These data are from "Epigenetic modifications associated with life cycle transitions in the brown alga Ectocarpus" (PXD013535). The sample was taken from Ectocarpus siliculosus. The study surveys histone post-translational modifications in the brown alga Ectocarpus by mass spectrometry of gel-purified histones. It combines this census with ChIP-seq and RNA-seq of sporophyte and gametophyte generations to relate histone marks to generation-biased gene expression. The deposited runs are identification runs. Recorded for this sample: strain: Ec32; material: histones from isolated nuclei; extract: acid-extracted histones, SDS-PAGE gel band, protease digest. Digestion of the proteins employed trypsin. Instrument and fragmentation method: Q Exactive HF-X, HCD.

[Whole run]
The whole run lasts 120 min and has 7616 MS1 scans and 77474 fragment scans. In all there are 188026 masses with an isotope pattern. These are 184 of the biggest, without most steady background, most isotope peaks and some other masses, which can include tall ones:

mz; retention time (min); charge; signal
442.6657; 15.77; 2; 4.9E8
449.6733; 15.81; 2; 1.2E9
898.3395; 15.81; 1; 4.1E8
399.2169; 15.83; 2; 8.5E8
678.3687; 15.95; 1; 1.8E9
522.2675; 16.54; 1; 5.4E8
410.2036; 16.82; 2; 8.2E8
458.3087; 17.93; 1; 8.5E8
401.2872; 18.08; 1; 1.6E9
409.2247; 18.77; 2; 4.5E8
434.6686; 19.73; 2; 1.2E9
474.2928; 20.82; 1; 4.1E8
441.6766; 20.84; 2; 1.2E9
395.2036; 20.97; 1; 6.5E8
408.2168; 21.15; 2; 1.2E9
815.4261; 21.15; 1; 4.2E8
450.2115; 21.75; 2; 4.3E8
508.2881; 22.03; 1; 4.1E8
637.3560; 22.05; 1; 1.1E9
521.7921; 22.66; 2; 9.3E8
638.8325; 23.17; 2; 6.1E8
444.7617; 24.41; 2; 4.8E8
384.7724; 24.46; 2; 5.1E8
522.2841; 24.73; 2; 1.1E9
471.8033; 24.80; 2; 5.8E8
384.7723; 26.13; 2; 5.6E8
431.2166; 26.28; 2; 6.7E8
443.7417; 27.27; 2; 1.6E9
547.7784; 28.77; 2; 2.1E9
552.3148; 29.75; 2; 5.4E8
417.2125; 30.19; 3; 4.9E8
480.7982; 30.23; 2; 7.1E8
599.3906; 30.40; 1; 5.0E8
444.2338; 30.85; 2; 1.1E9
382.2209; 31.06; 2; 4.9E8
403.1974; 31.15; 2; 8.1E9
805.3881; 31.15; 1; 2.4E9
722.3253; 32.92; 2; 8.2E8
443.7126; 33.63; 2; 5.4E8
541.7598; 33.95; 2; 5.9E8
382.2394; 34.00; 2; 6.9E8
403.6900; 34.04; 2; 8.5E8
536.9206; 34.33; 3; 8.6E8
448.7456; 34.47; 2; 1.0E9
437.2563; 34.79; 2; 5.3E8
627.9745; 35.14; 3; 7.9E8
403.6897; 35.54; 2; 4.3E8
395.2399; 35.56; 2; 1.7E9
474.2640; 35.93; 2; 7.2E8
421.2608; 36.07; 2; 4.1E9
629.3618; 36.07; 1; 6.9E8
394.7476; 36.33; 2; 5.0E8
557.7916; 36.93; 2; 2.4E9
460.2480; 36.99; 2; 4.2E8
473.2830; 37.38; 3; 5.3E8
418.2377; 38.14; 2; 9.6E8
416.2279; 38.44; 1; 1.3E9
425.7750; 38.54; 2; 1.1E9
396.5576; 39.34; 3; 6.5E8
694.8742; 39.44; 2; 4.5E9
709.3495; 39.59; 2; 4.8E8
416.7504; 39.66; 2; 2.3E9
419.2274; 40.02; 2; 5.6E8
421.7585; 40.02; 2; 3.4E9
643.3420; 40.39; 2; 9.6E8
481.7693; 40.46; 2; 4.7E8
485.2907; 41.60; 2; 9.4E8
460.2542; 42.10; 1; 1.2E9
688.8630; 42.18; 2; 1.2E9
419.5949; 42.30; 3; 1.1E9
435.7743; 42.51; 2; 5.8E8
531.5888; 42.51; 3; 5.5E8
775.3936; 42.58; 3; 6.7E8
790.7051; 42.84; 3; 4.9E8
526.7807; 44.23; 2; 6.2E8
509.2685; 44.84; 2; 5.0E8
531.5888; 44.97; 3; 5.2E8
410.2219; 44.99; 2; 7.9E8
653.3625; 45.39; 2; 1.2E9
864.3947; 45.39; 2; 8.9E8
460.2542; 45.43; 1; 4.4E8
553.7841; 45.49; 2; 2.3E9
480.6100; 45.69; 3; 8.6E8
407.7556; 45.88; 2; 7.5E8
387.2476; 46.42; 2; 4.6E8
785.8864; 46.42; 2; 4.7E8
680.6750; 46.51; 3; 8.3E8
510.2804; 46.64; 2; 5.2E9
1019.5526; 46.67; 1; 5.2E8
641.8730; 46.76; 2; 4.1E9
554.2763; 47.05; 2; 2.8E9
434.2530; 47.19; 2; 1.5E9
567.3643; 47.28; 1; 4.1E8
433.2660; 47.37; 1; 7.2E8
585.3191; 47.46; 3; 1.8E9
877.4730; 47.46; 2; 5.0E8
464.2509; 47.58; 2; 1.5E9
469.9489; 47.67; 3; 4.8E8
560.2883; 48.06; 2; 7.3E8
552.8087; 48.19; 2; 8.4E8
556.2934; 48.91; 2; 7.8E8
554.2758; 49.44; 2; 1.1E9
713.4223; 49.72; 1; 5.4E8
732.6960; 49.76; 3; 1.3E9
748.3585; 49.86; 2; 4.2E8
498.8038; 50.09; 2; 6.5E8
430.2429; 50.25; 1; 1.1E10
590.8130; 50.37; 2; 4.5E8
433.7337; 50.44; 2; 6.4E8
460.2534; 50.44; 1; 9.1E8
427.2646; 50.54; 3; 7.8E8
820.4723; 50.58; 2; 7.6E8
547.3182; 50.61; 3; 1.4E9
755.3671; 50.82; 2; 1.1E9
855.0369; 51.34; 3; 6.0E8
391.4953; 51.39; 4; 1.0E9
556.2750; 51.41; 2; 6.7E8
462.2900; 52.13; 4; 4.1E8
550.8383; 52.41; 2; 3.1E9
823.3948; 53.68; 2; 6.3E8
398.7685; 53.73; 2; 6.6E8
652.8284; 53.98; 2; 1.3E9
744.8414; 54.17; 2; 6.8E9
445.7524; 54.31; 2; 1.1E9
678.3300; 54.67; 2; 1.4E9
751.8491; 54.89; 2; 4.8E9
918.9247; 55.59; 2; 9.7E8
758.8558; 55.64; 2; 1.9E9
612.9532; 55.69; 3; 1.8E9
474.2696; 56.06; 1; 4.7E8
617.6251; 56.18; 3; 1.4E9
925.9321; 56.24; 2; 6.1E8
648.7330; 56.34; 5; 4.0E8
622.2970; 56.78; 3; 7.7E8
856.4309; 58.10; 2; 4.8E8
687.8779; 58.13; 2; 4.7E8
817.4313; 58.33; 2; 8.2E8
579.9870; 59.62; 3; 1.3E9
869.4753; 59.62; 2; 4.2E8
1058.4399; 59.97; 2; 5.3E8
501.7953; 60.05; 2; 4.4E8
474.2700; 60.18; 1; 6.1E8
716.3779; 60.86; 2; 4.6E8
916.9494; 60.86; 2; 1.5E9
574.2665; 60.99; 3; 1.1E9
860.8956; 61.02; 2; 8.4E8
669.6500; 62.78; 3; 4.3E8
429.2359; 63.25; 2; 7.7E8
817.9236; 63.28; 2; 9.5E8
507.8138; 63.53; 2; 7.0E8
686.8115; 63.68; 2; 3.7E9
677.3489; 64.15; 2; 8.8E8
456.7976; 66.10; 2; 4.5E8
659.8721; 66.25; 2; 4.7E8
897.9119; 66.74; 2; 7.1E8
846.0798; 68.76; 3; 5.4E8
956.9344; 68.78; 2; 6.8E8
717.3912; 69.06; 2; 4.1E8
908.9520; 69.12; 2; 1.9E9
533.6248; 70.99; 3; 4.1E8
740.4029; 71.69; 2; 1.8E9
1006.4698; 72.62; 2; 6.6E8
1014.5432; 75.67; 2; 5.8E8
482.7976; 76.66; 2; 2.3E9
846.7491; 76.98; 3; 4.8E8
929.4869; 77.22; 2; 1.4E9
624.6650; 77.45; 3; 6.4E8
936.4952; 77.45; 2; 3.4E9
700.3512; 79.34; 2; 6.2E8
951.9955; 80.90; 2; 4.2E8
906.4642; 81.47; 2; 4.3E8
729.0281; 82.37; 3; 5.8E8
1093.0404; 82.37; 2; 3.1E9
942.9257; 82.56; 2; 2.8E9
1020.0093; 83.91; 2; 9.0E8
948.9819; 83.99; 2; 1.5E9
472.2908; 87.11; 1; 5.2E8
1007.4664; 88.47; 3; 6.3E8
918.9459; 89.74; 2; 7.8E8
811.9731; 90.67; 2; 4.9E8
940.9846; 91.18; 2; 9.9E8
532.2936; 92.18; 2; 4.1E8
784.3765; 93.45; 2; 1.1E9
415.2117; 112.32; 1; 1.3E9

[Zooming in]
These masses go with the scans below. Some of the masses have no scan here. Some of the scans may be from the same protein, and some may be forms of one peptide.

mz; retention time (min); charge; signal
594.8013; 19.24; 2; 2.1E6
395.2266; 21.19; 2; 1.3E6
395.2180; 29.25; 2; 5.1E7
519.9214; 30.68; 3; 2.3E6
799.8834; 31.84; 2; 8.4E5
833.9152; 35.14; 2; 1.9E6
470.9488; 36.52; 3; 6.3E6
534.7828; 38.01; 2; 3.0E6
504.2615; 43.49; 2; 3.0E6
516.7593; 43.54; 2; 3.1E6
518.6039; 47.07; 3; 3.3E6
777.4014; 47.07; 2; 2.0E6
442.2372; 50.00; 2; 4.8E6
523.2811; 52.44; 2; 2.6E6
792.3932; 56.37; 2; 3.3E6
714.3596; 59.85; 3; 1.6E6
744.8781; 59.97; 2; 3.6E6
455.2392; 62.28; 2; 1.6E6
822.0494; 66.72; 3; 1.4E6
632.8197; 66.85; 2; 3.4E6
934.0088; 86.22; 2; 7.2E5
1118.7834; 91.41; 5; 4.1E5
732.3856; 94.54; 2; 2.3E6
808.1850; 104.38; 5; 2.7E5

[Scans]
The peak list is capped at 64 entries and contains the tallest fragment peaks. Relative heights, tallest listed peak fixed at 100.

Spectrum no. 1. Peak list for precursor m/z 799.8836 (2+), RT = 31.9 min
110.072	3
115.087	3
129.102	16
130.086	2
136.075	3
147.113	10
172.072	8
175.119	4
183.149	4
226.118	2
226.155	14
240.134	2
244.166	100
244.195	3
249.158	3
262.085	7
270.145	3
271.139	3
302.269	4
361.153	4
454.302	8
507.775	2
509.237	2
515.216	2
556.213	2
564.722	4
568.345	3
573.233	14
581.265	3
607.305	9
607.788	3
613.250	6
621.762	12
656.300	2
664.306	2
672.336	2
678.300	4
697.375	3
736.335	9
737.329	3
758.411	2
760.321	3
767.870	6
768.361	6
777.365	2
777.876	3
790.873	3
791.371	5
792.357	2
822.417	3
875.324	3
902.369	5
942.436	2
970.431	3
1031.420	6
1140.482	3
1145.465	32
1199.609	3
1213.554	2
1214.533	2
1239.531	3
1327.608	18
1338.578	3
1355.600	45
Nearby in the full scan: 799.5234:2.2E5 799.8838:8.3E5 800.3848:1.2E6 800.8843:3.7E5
Ranking: unassigned

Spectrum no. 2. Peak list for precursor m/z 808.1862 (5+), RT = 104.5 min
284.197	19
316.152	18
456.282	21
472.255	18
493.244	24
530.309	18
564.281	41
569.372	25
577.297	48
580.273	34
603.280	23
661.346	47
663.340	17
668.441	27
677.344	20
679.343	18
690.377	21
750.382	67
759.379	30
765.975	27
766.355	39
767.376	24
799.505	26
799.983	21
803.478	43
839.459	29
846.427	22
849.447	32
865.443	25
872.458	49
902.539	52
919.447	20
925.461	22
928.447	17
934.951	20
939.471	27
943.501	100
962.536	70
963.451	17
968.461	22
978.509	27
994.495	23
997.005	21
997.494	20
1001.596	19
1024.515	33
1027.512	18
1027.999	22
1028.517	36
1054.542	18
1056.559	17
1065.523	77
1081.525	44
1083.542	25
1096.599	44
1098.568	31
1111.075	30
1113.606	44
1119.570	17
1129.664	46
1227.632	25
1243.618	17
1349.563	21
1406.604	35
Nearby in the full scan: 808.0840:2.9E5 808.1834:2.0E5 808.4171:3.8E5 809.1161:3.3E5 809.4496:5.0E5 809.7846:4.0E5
Ranking: no reliable match
Seems to contain ions of: IIGATIVGAGAGDM[+15.9949]ISEVSVAMQSK, 3+, precursor 807.75. Ions: 284.20 b_3, 456.28 b_5, 493.24 y_4, 564.28 y_5, 750.38 y_7, 849.45 y_8, 1065.52 y_10, 1096.60 b_13

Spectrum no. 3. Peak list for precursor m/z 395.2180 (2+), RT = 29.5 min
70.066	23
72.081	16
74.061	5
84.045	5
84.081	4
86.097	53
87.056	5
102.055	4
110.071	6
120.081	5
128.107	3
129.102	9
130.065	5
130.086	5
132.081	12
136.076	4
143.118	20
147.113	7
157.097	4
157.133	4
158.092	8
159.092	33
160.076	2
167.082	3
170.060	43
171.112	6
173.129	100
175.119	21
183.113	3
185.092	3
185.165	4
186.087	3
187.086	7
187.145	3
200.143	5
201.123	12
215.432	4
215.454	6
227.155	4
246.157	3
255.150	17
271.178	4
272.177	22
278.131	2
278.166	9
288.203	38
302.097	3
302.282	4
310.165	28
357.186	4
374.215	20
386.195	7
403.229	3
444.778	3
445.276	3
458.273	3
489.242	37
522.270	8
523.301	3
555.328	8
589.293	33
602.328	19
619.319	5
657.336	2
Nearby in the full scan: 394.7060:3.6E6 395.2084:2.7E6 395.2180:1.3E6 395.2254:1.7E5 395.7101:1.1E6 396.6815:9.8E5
Ranking: unknown

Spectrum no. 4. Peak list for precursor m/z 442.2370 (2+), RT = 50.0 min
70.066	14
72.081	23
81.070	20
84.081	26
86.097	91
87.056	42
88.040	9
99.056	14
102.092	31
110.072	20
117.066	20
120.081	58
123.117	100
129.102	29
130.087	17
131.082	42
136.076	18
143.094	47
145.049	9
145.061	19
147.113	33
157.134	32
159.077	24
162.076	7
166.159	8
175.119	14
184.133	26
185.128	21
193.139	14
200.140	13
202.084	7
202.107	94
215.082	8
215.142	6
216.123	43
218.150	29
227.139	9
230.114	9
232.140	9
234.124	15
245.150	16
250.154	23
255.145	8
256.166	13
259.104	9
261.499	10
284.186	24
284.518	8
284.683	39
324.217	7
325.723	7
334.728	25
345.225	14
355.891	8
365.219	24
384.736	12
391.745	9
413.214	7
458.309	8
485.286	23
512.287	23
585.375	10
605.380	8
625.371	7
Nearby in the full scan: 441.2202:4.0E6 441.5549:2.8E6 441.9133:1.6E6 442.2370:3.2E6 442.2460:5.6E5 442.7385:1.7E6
Ranking:
1. GSNLFFAK: 99%
Fragment assignments: 86.10 immonium L/I, 120.08 immonium F, 87.06 immonium N, 147.11 y_1, 218.15 y_2, 129.10 y_1-H2O, 84.08 immonium K-NH3, 365.22 y_3, 512.29 y_4, 117.07 a_2, 145.06 b_2, 130.09 y_1-NH3, 200.14 y_2-H2O, 259.10 b_3, 625.37 y_5

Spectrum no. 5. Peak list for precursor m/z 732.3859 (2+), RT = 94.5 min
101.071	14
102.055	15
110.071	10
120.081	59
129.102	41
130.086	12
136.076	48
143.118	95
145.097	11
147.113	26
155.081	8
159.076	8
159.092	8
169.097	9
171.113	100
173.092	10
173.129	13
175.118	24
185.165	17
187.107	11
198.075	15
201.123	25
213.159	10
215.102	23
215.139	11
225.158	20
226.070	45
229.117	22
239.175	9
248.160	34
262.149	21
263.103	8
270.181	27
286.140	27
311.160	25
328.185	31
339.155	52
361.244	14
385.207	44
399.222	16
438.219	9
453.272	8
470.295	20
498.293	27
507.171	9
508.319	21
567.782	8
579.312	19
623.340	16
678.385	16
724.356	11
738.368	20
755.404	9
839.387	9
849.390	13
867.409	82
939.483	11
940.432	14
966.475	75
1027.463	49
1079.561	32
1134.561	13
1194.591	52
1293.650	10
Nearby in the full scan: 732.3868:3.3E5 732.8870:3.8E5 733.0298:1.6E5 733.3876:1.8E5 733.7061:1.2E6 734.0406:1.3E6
Ranking:
1. GLVDLVEDDFLTK: 99%
Fragment assignments: 171.11 b_2, 143.12 a_2, 867.41 y_7, 966.48 y_8, 120.08 immonium F, 1194.59 y_10, 385.21 b_4, 129.10 y_1-H2O, 248.16 y_2, 1079.56 y_9, 328.19 int(LVD), 498.29 b_5, 270.18 b_3, 147.11 y_1, 201.12 int(DL-CO), 215.10 int(VD), 229.12 int(DL), 470.30 a_5, 738.37 y_6, 185.17 int(LV-CO), 623.34 y_5, 102.06 immonium E, 361.24 y_3, 849.39 y_7-H2O, 130.09 y_1-NH3, 187.11 int(VD-CO), 215.14 int(LT), 213.16 int(LV), 1293.65 y_11, 507.17 int(EDDF), 263.10 int(DF)

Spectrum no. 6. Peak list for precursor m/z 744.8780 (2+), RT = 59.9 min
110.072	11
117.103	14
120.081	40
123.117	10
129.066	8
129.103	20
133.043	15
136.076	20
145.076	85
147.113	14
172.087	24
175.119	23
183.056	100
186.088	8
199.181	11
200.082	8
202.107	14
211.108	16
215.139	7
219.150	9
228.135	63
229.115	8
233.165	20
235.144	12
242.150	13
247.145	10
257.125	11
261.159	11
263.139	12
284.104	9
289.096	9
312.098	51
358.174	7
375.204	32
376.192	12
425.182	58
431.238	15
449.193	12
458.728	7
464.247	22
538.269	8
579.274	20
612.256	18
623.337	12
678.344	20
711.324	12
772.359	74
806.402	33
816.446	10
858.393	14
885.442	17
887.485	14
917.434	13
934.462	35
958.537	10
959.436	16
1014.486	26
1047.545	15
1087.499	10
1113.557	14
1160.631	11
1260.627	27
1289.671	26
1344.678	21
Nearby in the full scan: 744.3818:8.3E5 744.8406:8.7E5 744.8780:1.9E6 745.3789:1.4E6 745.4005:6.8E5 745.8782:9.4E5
Ranking:
1. VQFVEIPEDAQGR at M+1: 99%
Fragment assignments: 772.36 y_7, 228.14 b_2, 120.08 immonium F, 375.20 b_3, 1260.63 y_11, 1014.49 y_9, 175.12 y_1, 885.44 y_8, 211.11 b_2-NH3, 431.24 y_4, 1113.56 y_10, 257.13 int(AQG), 358.17 b_3-NH3

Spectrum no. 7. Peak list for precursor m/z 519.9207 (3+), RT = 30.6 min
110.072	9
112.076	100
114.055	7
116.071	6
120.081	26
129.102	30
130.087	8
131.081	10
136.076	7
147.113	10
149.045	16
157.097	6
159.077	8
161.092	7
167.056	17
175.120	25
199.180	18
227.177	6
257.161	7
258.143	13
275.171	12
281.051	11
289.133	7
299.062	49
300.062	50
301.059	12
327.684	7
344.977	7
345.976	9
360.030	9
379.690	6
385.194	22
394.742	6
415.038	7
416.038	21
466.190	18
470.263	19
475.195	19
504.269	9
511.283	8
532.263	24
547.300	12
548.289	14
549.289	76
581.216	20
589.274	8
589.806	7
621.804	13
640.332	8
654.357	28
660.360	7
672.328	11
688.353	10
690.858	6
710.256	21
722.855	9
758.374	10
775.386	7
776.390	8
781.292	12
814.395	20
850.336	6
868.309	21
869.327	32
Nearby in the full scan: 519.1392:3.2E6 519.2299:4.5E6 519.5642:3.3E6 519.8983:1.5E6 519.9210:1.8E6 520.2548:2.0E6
Ranking:
1. [+42.0106]-ATTM[+15.9949]ARPPFHDQK: 90%
Fragment assignments: 129.10 y_1-H2O, 120.08 immonium F, 548.29 y_9++, 621.80 y_10++, 258.14 y_2-NH3, 275.17 y_2, 672.33 y_11++, 147.11 y_1, 110.07 immonium H, 722.86 y_12++, 130.09 y_1-NH3, 640.33 y_11-CH4SO++, 114.06 b_1, 257.16 y_2-H2O, 589.81 y_10-CH4SO++, 690.86 y_12-CH4SO++

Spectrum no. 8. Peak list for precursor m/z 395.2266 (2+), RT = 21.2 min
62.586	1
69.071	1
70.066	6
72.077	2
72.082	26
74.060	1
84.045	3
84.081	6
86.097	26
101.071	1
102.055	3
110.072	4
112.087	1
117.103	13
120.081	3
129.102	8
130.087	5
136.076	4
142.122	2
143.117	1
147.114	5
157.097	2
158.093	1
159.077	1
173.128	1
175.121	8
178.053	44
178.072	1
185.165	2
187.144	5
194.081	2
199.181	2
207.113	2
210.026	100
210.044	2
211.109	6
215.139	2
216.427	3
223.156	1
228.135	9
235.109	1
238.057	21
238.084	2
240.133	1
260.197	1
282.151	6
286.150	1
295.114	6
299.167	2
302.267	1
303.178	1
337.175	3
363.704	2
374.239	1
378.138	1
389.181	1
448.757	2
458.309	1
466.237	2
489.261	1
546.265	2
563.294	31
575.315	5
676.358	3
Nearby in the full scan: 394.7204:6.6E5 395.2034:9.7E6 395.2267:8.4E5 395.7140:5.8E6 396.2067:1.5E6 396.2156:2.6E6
Ranking:
1. ITGSGNLK: 75%
Fragment assignments: 86.10 immonium L/I, 129.10 y_1-H2O, 84.08 immonium K-NH3, 575.32 y_6, 130.09 y_1-NH3, 187.14 a_2, 147.11 y_1, 676.36 y_7, 215.14 b_2, 260.20 y_2, 74.06 immonium T, 374.24 y_3

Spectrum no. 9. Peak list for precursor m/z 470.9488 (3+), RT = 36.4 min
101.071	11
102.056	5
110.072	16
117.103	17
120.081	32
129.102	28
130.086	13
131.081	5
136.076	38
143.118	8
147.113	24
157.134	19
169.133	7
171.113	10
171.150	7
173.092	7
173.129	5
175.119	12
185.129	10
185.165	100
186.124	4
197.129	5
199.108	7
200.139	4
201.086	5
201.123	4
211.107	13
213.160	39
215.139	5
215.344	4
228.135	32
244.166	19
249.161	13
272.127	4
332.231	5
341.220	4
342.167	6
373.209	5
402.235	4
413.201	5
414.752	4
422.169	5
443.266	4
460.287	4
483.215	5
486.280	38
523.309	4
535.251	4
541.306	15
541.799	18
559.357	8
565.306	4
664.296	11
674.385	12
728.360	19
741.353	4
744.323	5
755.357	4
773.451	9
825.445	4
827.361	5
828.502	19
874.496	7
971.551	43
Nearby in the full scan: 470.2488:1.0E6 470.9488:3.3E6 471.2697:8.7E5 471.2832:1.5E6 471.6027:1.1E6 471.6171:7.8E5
Ranking: no reliable match

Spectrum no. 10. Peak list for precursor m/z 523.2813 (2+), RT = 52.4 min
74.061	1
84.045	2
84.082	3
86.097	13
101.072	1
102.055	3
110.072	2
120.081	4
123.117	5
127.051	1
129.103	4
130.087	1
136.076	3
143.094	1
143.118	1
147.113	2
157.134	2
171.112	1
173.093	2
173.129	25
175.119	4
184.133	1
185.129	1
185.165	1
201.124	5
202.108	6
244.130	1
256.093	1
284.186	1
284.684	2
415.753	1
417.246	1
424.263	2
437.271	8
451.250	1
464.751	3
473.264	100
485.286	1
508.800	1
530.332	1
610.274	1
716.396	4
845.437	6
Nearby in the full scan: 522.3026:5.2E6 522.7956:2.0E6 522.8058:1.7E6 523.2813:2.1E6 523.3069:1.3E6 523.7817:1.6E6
Ranking:
1. SIEGELLER: 99%
Fragment assignments: 173.13 a_2, 86.10 immonium L/I, 845.44 y_7, 201.12 b_2, 175.12 y_1, 716.40 y_6, 102.06 immonium E, 84.05 immonium E-H2O, 530.33 y_4, 417.25 y_3

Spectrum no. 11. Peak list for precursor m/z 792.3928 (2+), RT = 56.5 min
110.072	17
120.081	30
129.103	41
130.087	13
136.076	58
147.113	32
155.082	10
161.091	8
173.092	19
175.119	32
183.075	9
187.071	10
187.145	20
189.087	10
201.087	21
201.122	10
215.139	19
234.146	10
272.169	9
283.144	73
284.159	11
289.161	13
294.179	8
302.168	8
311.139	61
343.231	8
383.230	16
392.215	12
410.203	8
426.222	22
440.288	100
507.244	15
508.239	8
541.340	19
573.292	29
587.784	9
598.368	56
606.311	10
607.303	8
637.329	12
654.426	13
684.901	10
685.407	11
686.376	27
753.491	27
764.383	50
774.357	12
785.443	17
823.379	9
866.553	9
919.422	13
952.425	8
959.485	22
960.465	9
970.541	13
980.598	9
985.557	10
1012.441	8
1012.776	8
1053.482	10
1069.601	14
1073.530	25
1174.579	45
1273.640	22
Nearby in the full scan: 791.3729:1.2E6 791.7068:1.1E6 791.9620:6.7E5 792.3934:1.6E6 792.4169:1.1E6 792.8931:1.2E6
Ranking: unknown

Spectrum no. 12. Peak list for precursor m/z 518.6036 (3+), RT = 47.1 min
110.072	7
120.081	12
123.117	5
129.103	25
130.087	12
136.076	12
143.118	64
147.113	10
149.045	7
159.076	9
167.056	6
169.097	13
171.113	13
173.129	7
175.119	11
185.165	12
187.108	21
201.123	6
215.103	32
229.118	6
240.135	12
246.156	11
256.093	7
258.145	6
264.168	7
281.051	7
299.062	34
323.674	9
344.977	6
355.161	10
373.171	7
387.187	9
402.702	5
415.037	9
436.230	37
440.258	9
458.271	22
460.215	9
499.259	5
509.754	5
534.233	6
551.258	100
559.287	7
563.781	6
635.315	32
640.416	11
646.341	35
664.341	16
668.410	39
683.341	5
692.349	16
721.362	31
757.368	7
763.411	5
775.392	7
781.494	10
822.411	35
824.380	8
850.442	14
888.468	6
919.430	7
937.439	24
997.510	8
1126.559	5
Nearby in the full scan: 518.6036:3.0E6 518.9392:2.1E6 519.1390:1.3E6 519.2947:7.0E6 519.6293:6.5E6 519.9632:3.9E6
Ranking:
1. GLGTVEFSKPYEAR: 99%
Fragment assignments: 143.12 a_2, 635.32 y_5, 692.35 y_12++, 850.44 y_7, 171.11 b_2, 136.08 immonium Y, 120.08 immonium F, 240.14 int(GTV-H2O), 175.12 y_1, 246.16 y_2, 387.19 int(GTVE), 997.51 y_8, 258.15 int(GTV), 563.78 y_9++, 763.41 y_6, 499.26 y_8++, 683.34 y_12-H2O++, 1126.56 y_9
Likely interfering peptide: RLTSPLLEPSSVEK, 3+, precursor 519.29. Ions: 147.11 y_1, 458.27 b_4, 646.34 y_6, 668.41 b_6, 781.49 b_7, 888.47 y_8

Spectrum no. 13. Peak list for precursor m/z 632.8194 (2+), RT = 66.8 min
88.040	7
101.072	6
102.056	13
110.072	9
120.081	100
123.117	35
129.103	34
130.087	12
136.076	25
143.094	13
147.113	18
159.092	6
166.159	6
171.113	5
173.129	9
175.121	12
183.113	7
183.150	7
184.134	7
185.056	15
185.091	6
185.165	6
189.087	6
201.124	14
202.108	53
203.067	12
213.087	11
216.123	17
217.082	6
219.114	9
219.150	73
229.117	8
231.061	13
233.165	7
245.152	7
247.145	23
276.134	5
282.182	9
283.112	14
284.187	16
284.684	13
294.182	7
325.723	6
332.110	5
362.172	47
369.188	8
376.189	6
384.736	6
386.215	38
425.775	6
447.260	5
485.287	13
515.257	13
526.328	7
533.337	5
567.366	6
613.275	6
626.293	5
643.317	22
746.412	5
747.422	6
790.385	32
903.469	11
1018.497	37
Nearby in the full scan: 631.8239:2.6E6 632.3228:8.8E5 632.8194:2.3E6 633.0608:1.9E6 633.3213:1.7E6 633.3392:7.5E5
Ranking:
1. FVDLFQEPGGR: 99%
Fragment assignments: 120.08 immonium F, 219.15 a_2, 362.17 b_3, 386.22 y_4, 1018.50 y_9, 790.39 y_7, 247.15 b_2, 643.32 y_6, 201.12 int(DL-CO), 102.06 immonium E, 515.26 y_5, 175.12 y_1, 903.47 y_8, 369.19 y_4-NH3, 229.12 int(DL), 88.04 immonium D, 101.07 immonium Q, 376.19 int(DLF), 276.13 int(FQ), 626.29 y_6-NH3

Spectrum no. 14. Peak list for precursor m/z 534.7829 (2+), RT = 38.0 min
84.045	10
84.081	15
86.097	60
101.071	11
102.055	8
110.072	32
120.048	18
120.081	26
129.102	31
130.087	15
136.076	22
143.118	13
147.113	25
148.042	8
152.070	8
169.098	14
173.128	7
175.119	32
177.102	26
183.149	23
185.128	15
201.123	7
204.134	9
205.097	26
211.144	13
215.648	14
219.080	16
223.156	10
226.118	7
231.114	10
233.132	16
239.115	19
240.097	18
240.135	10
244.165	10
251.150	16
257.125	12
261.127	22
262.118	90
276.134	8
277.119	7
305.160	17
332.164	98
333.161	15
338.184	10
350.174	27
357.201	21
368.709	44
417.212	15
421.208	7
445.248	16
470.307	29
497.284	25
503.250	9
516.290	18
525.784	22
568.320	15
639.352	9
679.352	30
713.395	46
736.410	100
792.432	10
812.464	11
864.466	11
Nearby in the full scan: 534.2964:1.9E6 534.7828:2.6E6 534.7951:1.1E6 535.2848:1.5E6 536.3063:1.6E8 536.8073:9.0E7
Ranking:
1. GFGAPAAPQPR: 99%
Fragment assignments: 736.41 y_7, 262.12 b_3, 368.71 y_7++, 175.12 y_1, 205.10 b_2, 120.08 immonium F, 177.10 a_2, 497.28 y_4, 568.32 y_5, 101.07 immonium Q, 864.47 y_9, 240.14 int(APA), 84.05 immonium Q-NH3, 639.35 y_6, 276.13 int(FGA), 226.12 int(GAP)

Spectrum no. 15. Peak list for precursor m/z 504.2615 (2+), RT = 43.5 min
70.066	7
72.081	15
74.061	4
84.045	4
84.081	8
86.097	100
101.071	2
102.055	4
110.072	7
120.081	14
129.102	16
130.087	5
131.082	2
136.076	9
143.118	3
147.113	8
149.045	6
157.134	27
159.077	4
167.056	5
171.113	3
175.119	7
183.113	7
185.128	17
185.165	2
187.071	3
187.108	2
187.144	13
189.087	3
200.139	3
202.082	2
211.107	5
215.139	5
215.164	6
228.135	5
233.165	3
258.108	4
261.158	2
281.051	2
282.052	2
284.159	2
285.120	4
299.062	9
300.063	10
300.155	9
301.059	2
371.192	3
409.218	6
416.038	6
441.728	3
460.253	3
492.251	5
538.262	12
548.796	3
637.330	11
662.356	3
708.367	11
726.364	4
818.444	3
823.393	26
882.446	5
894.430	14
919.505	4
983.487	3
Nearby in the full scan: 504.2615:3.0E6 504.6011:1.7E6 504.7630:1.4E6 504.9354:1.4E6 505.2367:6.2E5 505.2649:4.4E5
Ranking:
1. IADAVEFSR: 99%
Fragment assignments: 86.10 immonium L/I, 157.13 a_2, 823.39 y_7, 185.13 b_2, 72.08 immonium V, 894.43 y_8, 120.08 immonium F, 538.26 y_4, 708.37 y_6, 637.33 y_5, 300.16 b_3, 175.12 y_1, 409.22 y_3, 102.06 immonium E, 258.11 int(ADA), 84.05 immonium E-H2O, 159.08 int(AD-CO), 187.07 int(AD), 371.19 b_4, 171.11 int(AV), 143.12 int(AV-CO)

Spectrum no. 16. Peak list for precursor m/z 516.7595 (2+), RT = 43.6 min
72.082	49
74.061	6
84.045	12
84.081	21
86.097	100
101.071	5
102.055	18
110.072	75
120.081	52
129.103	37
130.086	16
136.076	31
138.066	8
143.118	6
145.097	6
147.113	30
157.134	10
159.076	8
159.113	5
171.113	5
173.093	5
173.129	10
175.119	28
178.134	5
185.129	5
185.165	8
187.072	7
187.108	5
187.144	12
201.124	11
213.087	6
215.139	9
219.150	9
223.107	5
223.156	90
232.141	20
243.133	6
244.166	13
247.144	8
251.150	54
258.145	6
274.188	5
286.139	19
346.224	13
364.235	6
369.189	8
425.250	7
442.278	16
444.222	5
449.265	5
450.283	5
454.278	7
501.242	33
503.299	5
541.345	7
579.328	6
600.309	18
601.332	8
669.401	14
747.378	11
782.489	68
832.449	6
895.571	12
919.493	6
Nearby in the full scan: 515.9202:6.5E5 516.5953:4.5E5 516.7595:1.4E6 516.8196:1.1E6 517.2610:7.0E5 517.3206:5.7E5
Ranking:
1. ADVFVGPDGR: 99%
Fragment assignments: 120.08 immonium F, 72.08 immonium V, 501.24 y_5, 175.12 y_1, 232.14 y_2, 286.14 b_3, 600.31 y_6, 747.38 y_7, 159.08 a_2, 187.07 b_2, 258.15 a_3, 444.22 y_4
Likely interfering peptide: HIIQVPLGR, 2+, precursor 516.82. Ions: 251.15 b_2, 364.24 b_3, 442.28 y_4, 541.35 y_5, 669.40 y_6, 782.49 y_7, 895.57 y_8

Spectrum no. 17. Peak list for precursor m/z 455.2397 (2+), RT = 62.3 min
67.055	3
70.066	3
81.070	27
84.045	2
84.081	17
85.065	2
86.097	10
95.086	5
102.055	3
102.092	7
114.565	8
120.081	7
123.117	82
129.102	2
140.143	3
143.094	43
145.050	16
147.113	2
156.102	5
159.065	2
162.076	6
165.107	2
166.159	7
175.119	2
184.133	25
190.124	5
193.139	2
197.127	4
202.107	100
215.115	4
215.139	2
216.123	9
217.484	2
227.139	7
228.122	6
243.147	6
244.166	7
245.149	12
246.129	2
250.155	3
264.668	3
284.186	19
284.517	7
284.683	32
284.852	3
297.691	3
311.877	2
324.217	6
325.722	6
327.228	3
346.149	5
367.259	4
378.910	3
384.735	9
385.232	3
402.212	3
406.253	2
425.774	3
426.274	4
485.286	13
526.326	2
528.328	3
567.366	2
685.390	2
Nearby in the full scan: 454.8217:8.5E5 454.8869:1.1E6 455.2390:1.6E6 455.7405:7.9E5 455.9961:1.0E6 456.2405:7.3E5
Ranking: unknown

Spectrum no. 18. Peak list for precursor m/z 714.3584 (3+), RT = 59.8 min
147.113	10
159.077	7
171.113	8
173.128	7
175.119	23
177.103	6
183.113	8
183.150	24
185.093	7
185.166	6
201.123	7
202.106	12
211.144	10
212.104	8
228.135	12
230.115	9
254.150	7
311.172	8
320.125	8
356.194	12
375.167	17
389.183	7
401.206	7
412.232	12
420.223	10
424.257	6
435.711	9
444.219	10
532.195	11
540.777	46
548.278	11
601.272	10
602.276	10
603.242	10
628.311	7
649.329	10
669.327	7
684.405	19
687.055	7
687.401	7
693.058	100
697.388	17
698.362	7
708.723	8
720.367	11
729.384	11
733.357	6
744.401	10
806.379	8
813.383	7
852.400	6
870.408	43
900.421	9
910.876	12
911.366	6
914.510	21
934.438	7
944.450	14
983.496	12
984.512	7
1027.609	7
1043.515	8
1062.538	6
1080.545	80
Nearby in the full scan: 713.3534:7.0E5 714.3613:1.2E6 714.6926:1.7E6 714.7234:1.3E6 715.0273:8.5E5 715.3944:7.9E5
Ranking:
1. QTGFDALATGVPIGGQTDHQK: 90%
Fragment assignments: 1080.55 y_10, 540.78 y_10++, 870.41 y_8, 944.45 b_10-H2O, 412.23 y_3, 983.50 y_9, 356.19 int(IGGQ), 228.14 int(IGG), 603.24 b_6-NH3, 147.11 y_1, 435.71 y_8++, 230.12 b_2, 320.13 int(GFD), 212.10 b_2-H2O, 1043.52 b_11-H2O, 813.38 y_7, 628.31 y_5, 254.15 int(GVP), 1062.54 y_10-H2O, 852.40 y_8-H2O, 733.36 b_7

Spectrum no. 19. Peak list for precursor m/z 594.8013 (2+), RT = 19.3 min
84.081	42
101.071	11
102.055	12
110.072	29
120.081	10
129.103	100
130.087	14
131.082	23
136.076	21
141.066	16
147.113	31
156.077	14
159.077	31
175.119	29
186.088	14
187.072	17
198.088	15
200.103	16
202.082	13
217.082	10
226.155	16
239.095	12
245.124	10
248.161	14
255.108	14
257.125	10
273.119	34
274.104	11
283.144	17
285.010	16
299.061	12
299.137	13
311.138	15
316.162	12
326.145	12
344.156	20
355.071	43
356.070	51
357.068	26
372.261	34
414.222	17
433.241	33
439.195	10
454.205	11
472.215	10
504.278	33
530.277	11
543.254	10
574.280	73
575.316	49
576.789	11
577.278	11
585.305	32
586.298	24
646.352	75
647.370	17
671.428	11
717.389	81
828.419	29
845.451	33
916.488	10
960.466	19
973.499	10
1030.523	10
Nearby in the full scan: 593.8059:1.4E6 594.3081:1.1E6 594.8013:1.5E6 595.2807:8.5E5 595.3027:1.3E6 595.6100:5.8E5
Ranking:
1. ASGGAQAAAAGGATK: 99%
Fragment assignments: 129.10 y_1-H2O, 717.39 y_9, 646.35 y_8, 575.32 y_7, 84.08 immonium K-NH3, 273.12 b_4, 504.28 y_6, 845.45 y_10, 433.24 y_5, 159.08 b_2, 147.11 y_1, 828.42 y_10-NH3, 131.08 a_2, 344.16 b_5, 414.22 y_10-H2O++, 141.07 b_2-H2O, 200.10 int(AQ), 198.09 b_3-H2O, 130.09 y_1-NH3, 248.16 y_2, 255.11 b_4-H2O, 186.09 int(GGA), 202.08 int(SGG), 326.15 b_5-H2O, 316.16 a_5, 454.21 b_6-H2O, 101.07 immonium Q, 257.13 int(GAQ), 916.49 y_11, 973.50 y_12, 472.22 b_6, 543.25 b_7, 245.12 a_4, 1030.52 y_13

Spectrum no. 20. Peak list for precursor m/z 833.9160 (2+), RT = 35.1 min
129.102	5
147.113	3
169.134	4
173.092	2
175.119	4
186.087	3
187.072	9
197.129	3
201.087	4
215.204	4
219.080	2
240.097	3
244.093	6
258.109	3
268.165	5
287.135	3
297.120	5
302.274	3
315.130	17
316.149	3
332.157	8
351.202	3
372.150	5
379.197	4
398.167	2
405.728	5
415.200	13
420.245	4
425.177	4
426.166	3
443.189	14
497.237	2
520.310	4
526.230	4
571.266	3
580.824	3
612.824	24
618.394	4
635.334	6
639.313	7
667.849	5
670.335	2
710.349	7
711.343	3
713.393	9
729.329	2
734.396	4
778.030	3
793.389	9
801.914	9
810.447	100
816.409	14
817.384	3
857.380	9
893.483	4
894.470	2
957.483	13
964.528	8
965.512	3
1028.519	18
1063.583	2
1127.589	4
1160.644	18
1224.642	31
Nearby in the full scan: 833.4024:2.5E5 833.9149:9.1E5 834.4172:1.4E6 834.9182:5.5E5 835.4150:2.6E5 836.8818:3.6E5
Ranking:
1. AGGEQPVAM[+15.9949]PPPTTAAR: 99%
Fragment assignments: 810.45 y_8, 1224.64 y_12, 612.82 y_12++, 1028.52 y_10, 1160.64 y_12-CH4SO, 315.13 b_4, 443.19 b_5, 415.20 int(PVAM[+15.9949]), 957.48 y_9, 857.38 b_9, 801.91 p-CH4SO++, 187.07 int(GE), 713.39 y_7, 793.39 b_9-CH4SO, 964.53 y_10-CH4SO, 639.31 b_7, 710.35 b_8, 244.09 int(GGE), 372.15 int(GGEQ), 405.73 y_8++, 268.17 int(PVA), 667.85 y_13-H2O++, 297.12 b_4-H2O, 1127.59 y_11, 169.13 int(PV-CO), 175.12 y_1, 893.48 y_9-CH4SO, 425.18 b_5-H2O, 258.11 int(EQ), 580.82 y_12-CH4SO++, 287.14 a_4, 197.13 int(PV), 240.10 int(EQ-H2O), 186.09 b_3, 426.17 b_5-NH3, 173.09 int(TA), 219.08 int(AM[+15.9949])

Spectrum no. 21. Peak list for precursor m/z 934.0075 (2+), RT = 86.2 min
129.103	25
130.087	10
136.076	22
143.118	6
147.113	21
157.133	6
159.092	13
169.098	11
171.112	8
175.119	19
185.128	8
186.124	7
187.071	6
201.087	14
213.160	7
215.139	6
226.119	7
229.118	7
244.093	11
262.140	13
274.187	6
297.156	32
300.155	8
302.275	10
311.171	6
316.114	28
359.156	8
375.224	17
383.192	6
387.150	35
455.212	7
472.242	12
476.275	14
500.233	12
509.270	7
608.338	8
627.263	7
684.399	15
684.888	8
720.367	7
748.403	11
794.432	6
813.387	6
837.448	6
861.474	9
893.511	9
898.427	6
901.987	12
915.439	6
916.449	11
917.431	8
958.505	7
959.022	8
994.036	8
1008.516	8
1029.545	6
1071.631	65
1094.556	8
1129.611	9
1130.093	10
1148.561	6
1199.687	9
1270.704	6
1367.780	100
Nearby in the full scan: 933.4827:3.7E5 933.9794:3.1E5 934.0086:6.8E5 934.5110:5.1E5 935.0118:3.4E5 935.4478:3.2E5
Ranking:
1. AEDALPAQPLLLNFAQR: 99%
Fragment assignments: 1367.78 y_12, 1071.63 y_9, 387.15 b_4, 297.16 int(PAQ), 316.11 b_3, 175.12 y_1, 684.40 y_12++, 201.09 b_2, 500.23 b_5, 472.24 a_5, 748.40 y_6, 1199.69 y_10, 300.16 int(DAL), 359.16 a_4

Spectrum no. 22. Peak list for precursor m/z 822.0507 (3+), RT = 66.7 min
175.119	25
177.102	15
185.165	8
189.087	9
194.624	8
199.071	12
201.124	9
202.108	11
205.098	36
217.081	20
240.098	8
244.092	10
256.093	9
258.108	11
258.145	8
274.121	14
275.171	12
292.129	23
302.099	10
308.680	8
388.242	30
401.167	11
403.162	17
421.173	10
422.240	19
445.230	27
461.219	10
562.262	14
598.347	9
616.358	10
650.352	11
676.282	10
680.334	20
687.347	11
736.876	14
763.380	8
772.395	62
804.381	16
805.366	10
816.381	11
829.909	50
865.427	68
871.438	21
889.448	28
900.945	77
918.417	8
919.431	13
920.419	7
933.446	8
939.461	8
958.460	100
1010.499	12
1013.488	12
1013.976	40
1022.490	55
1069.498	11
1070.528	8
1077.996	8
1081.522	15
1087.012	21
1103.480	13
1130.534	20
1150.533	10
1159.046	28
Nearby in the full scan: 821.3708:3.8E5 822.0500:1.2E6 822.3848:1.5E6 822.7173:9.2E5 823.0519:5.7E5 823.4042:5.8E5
Ranking:
1. FGSEQDAADAINQLDGTDLDGRR: 99%
Fragment assignments: 958.46 y_18++, 900.95 y_17++, 865.43 y_16++, 772.40 y_14++, 1022.49 y_19++, 829.91 y_15++, 1013.98 y_19-NH3++, 205.10 b_2, 388.24 y_3, 889.45 y_8, 1159.05 y_22++, 445.23 y_8++, 175.12 y_1, 292.13 b_3, 871.44 y_8-H2O, 1087.01 y_20++, 680.33 y_12++, 217.08 int(SE), 1130.53 y_21++, 403.16 b_4-H2O, 177.10 a_2, 736.88 y_13++, 274.12 b_3-H2O, 1013.49 y_19-H2O++, 199.07 int(SE-H2O), 401.17 int(DLDG), 816.38 p-NH3+++, 258.11 int(EQ), 421.17 b_4, 616.36 y_5, 1150.53 y_22-NH3++, 244.09 int(QD), 189.09 int(SE-CO), 598.35 y_5-H2O, 194.62 y_3++, 1078.00 y_20-H2O++, 240.10 int(EQ-H2O), 308.68 y_5++

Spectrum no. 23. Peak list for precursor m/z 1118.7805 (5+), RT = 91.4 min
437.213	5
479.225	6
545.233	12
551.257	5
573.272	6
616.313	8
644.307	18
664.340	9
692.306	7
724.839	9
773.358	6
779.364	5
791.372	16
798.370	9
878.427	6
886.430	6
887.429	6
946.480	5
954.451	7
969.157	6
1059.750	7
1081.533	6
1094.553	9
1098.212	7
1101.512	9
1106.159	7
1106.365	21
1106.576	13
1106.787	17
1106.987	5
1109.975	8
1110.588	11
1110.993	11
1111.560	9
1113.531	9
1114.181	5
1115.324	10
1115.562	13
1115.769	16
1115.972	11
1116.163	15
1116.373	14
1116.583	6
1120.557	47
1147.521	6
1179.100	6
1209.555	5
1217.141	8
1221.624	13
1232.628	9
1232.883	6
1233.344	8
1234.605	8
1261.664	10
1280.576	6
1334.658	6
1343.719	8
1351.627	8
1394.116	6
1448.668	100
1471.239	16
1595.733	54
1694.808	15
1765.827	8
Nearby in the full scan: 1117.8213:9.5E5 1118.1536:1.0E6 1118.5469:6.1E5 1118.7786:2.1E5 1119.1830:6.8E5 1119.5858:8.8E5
Ranking: no confident match

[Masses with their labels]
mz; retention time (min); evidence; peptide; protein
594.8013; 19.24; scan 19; ASGGAQAAAAGGATK; Uncharacterized protein (D7G7G1)
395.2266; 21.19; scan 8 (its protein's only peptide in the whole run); ITGSGNLK (uncertain); 50S ribosomal protein L35 (D7FQT0), if the peptide is right (rests on one peptide)
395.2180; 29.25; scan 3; unassigned; -
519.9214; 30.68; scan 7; [+42.0106]-ATTM[+15.9949]ARPPFHDQK; PH domain-containing protein (D8LJR4)
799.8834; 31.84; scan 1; unassigned; -
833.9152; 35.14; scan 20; AGGEQPVAM[+15.9949]PPPTTAAR; Uncharacterized protein (D7G7G1)
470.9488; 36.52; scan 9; unassigned; -
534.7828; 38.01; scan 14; GFGAPAAPQPR; Uncharacterized protein (D7G7G1)
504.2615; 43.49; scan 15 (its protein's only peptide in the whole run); IADAVEFSR; T-complex protein 1 subunit epsilon (D7FI32) (rests on one peptide)
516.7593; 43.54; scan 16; ADVFVGPDGR; RRM domain-containing protein (D7G466)
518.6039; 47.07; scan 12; GLGTVEFSKPYEAR; RRM domain-containing protein (D7G466)
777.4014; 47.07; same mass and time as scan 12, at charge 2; GLGTVEFSKPYEAR; RRM domain-containing protein (D7G466)
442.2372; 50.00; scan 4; GSNLFFAK; PH domain-containing protein (D8LJR4)
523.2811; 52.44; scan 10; SIEGELLER; Protein MAK16 homolog (D8LE67)
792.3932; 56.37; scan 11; unassigned; -
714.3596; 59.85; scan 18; QTGFDALATGVPIGGQTDHQK; Uncharacterized protein (D7G7G1)
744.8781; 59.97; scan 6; VQFVEIPEDAQGR at M+1; RRM domain-containing protein (D7G466)
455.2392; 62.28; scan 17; unassigned; -
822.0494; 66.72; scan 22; FGSEQDAADAINQLDGTDLDGRR; RRM domain-containing protein (D7G466)
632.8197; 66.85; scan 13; FVDLFQEPGGR; RRM domain-containing protein (D7G466)
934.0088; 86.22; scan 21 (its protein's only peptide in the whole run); AEDALPAQPLLLNFAQR; Uncharacterized protein (D7FQE7) (rests on one peptide)
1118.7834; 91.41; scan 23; unassigned; -
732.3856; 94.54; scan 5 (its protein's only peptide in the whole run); GLVDLVEDDFLTK; Large ribosomal subunit protein bL17c (D7G6X7) (rests on one peptide)
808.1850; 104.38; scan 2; unassigned; -

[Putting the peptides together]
- Scans 4 and 7: 2 peptides of PH domain-containing protein (Esi_0264_0013, D8LJR4). These scans cover residues 2-14 and 49-56 of its 142 residues.
- Scans 6, 12, 13, 16 and 22: 5 peptides of RRM domain-containing protein (Esi_0055_0022, D7G466). These scans cover residues 199-208, 211-224, 290-300, 384-396 and 405-427 of its 437 residues.
- Scans 14, 18, 19 and 20: 4 peptides of Uncharacterized protein (Esi_0083_0025, D7G7G1). These scans cover residues 145-161, 182-207 and 242-262 of its 806 residues.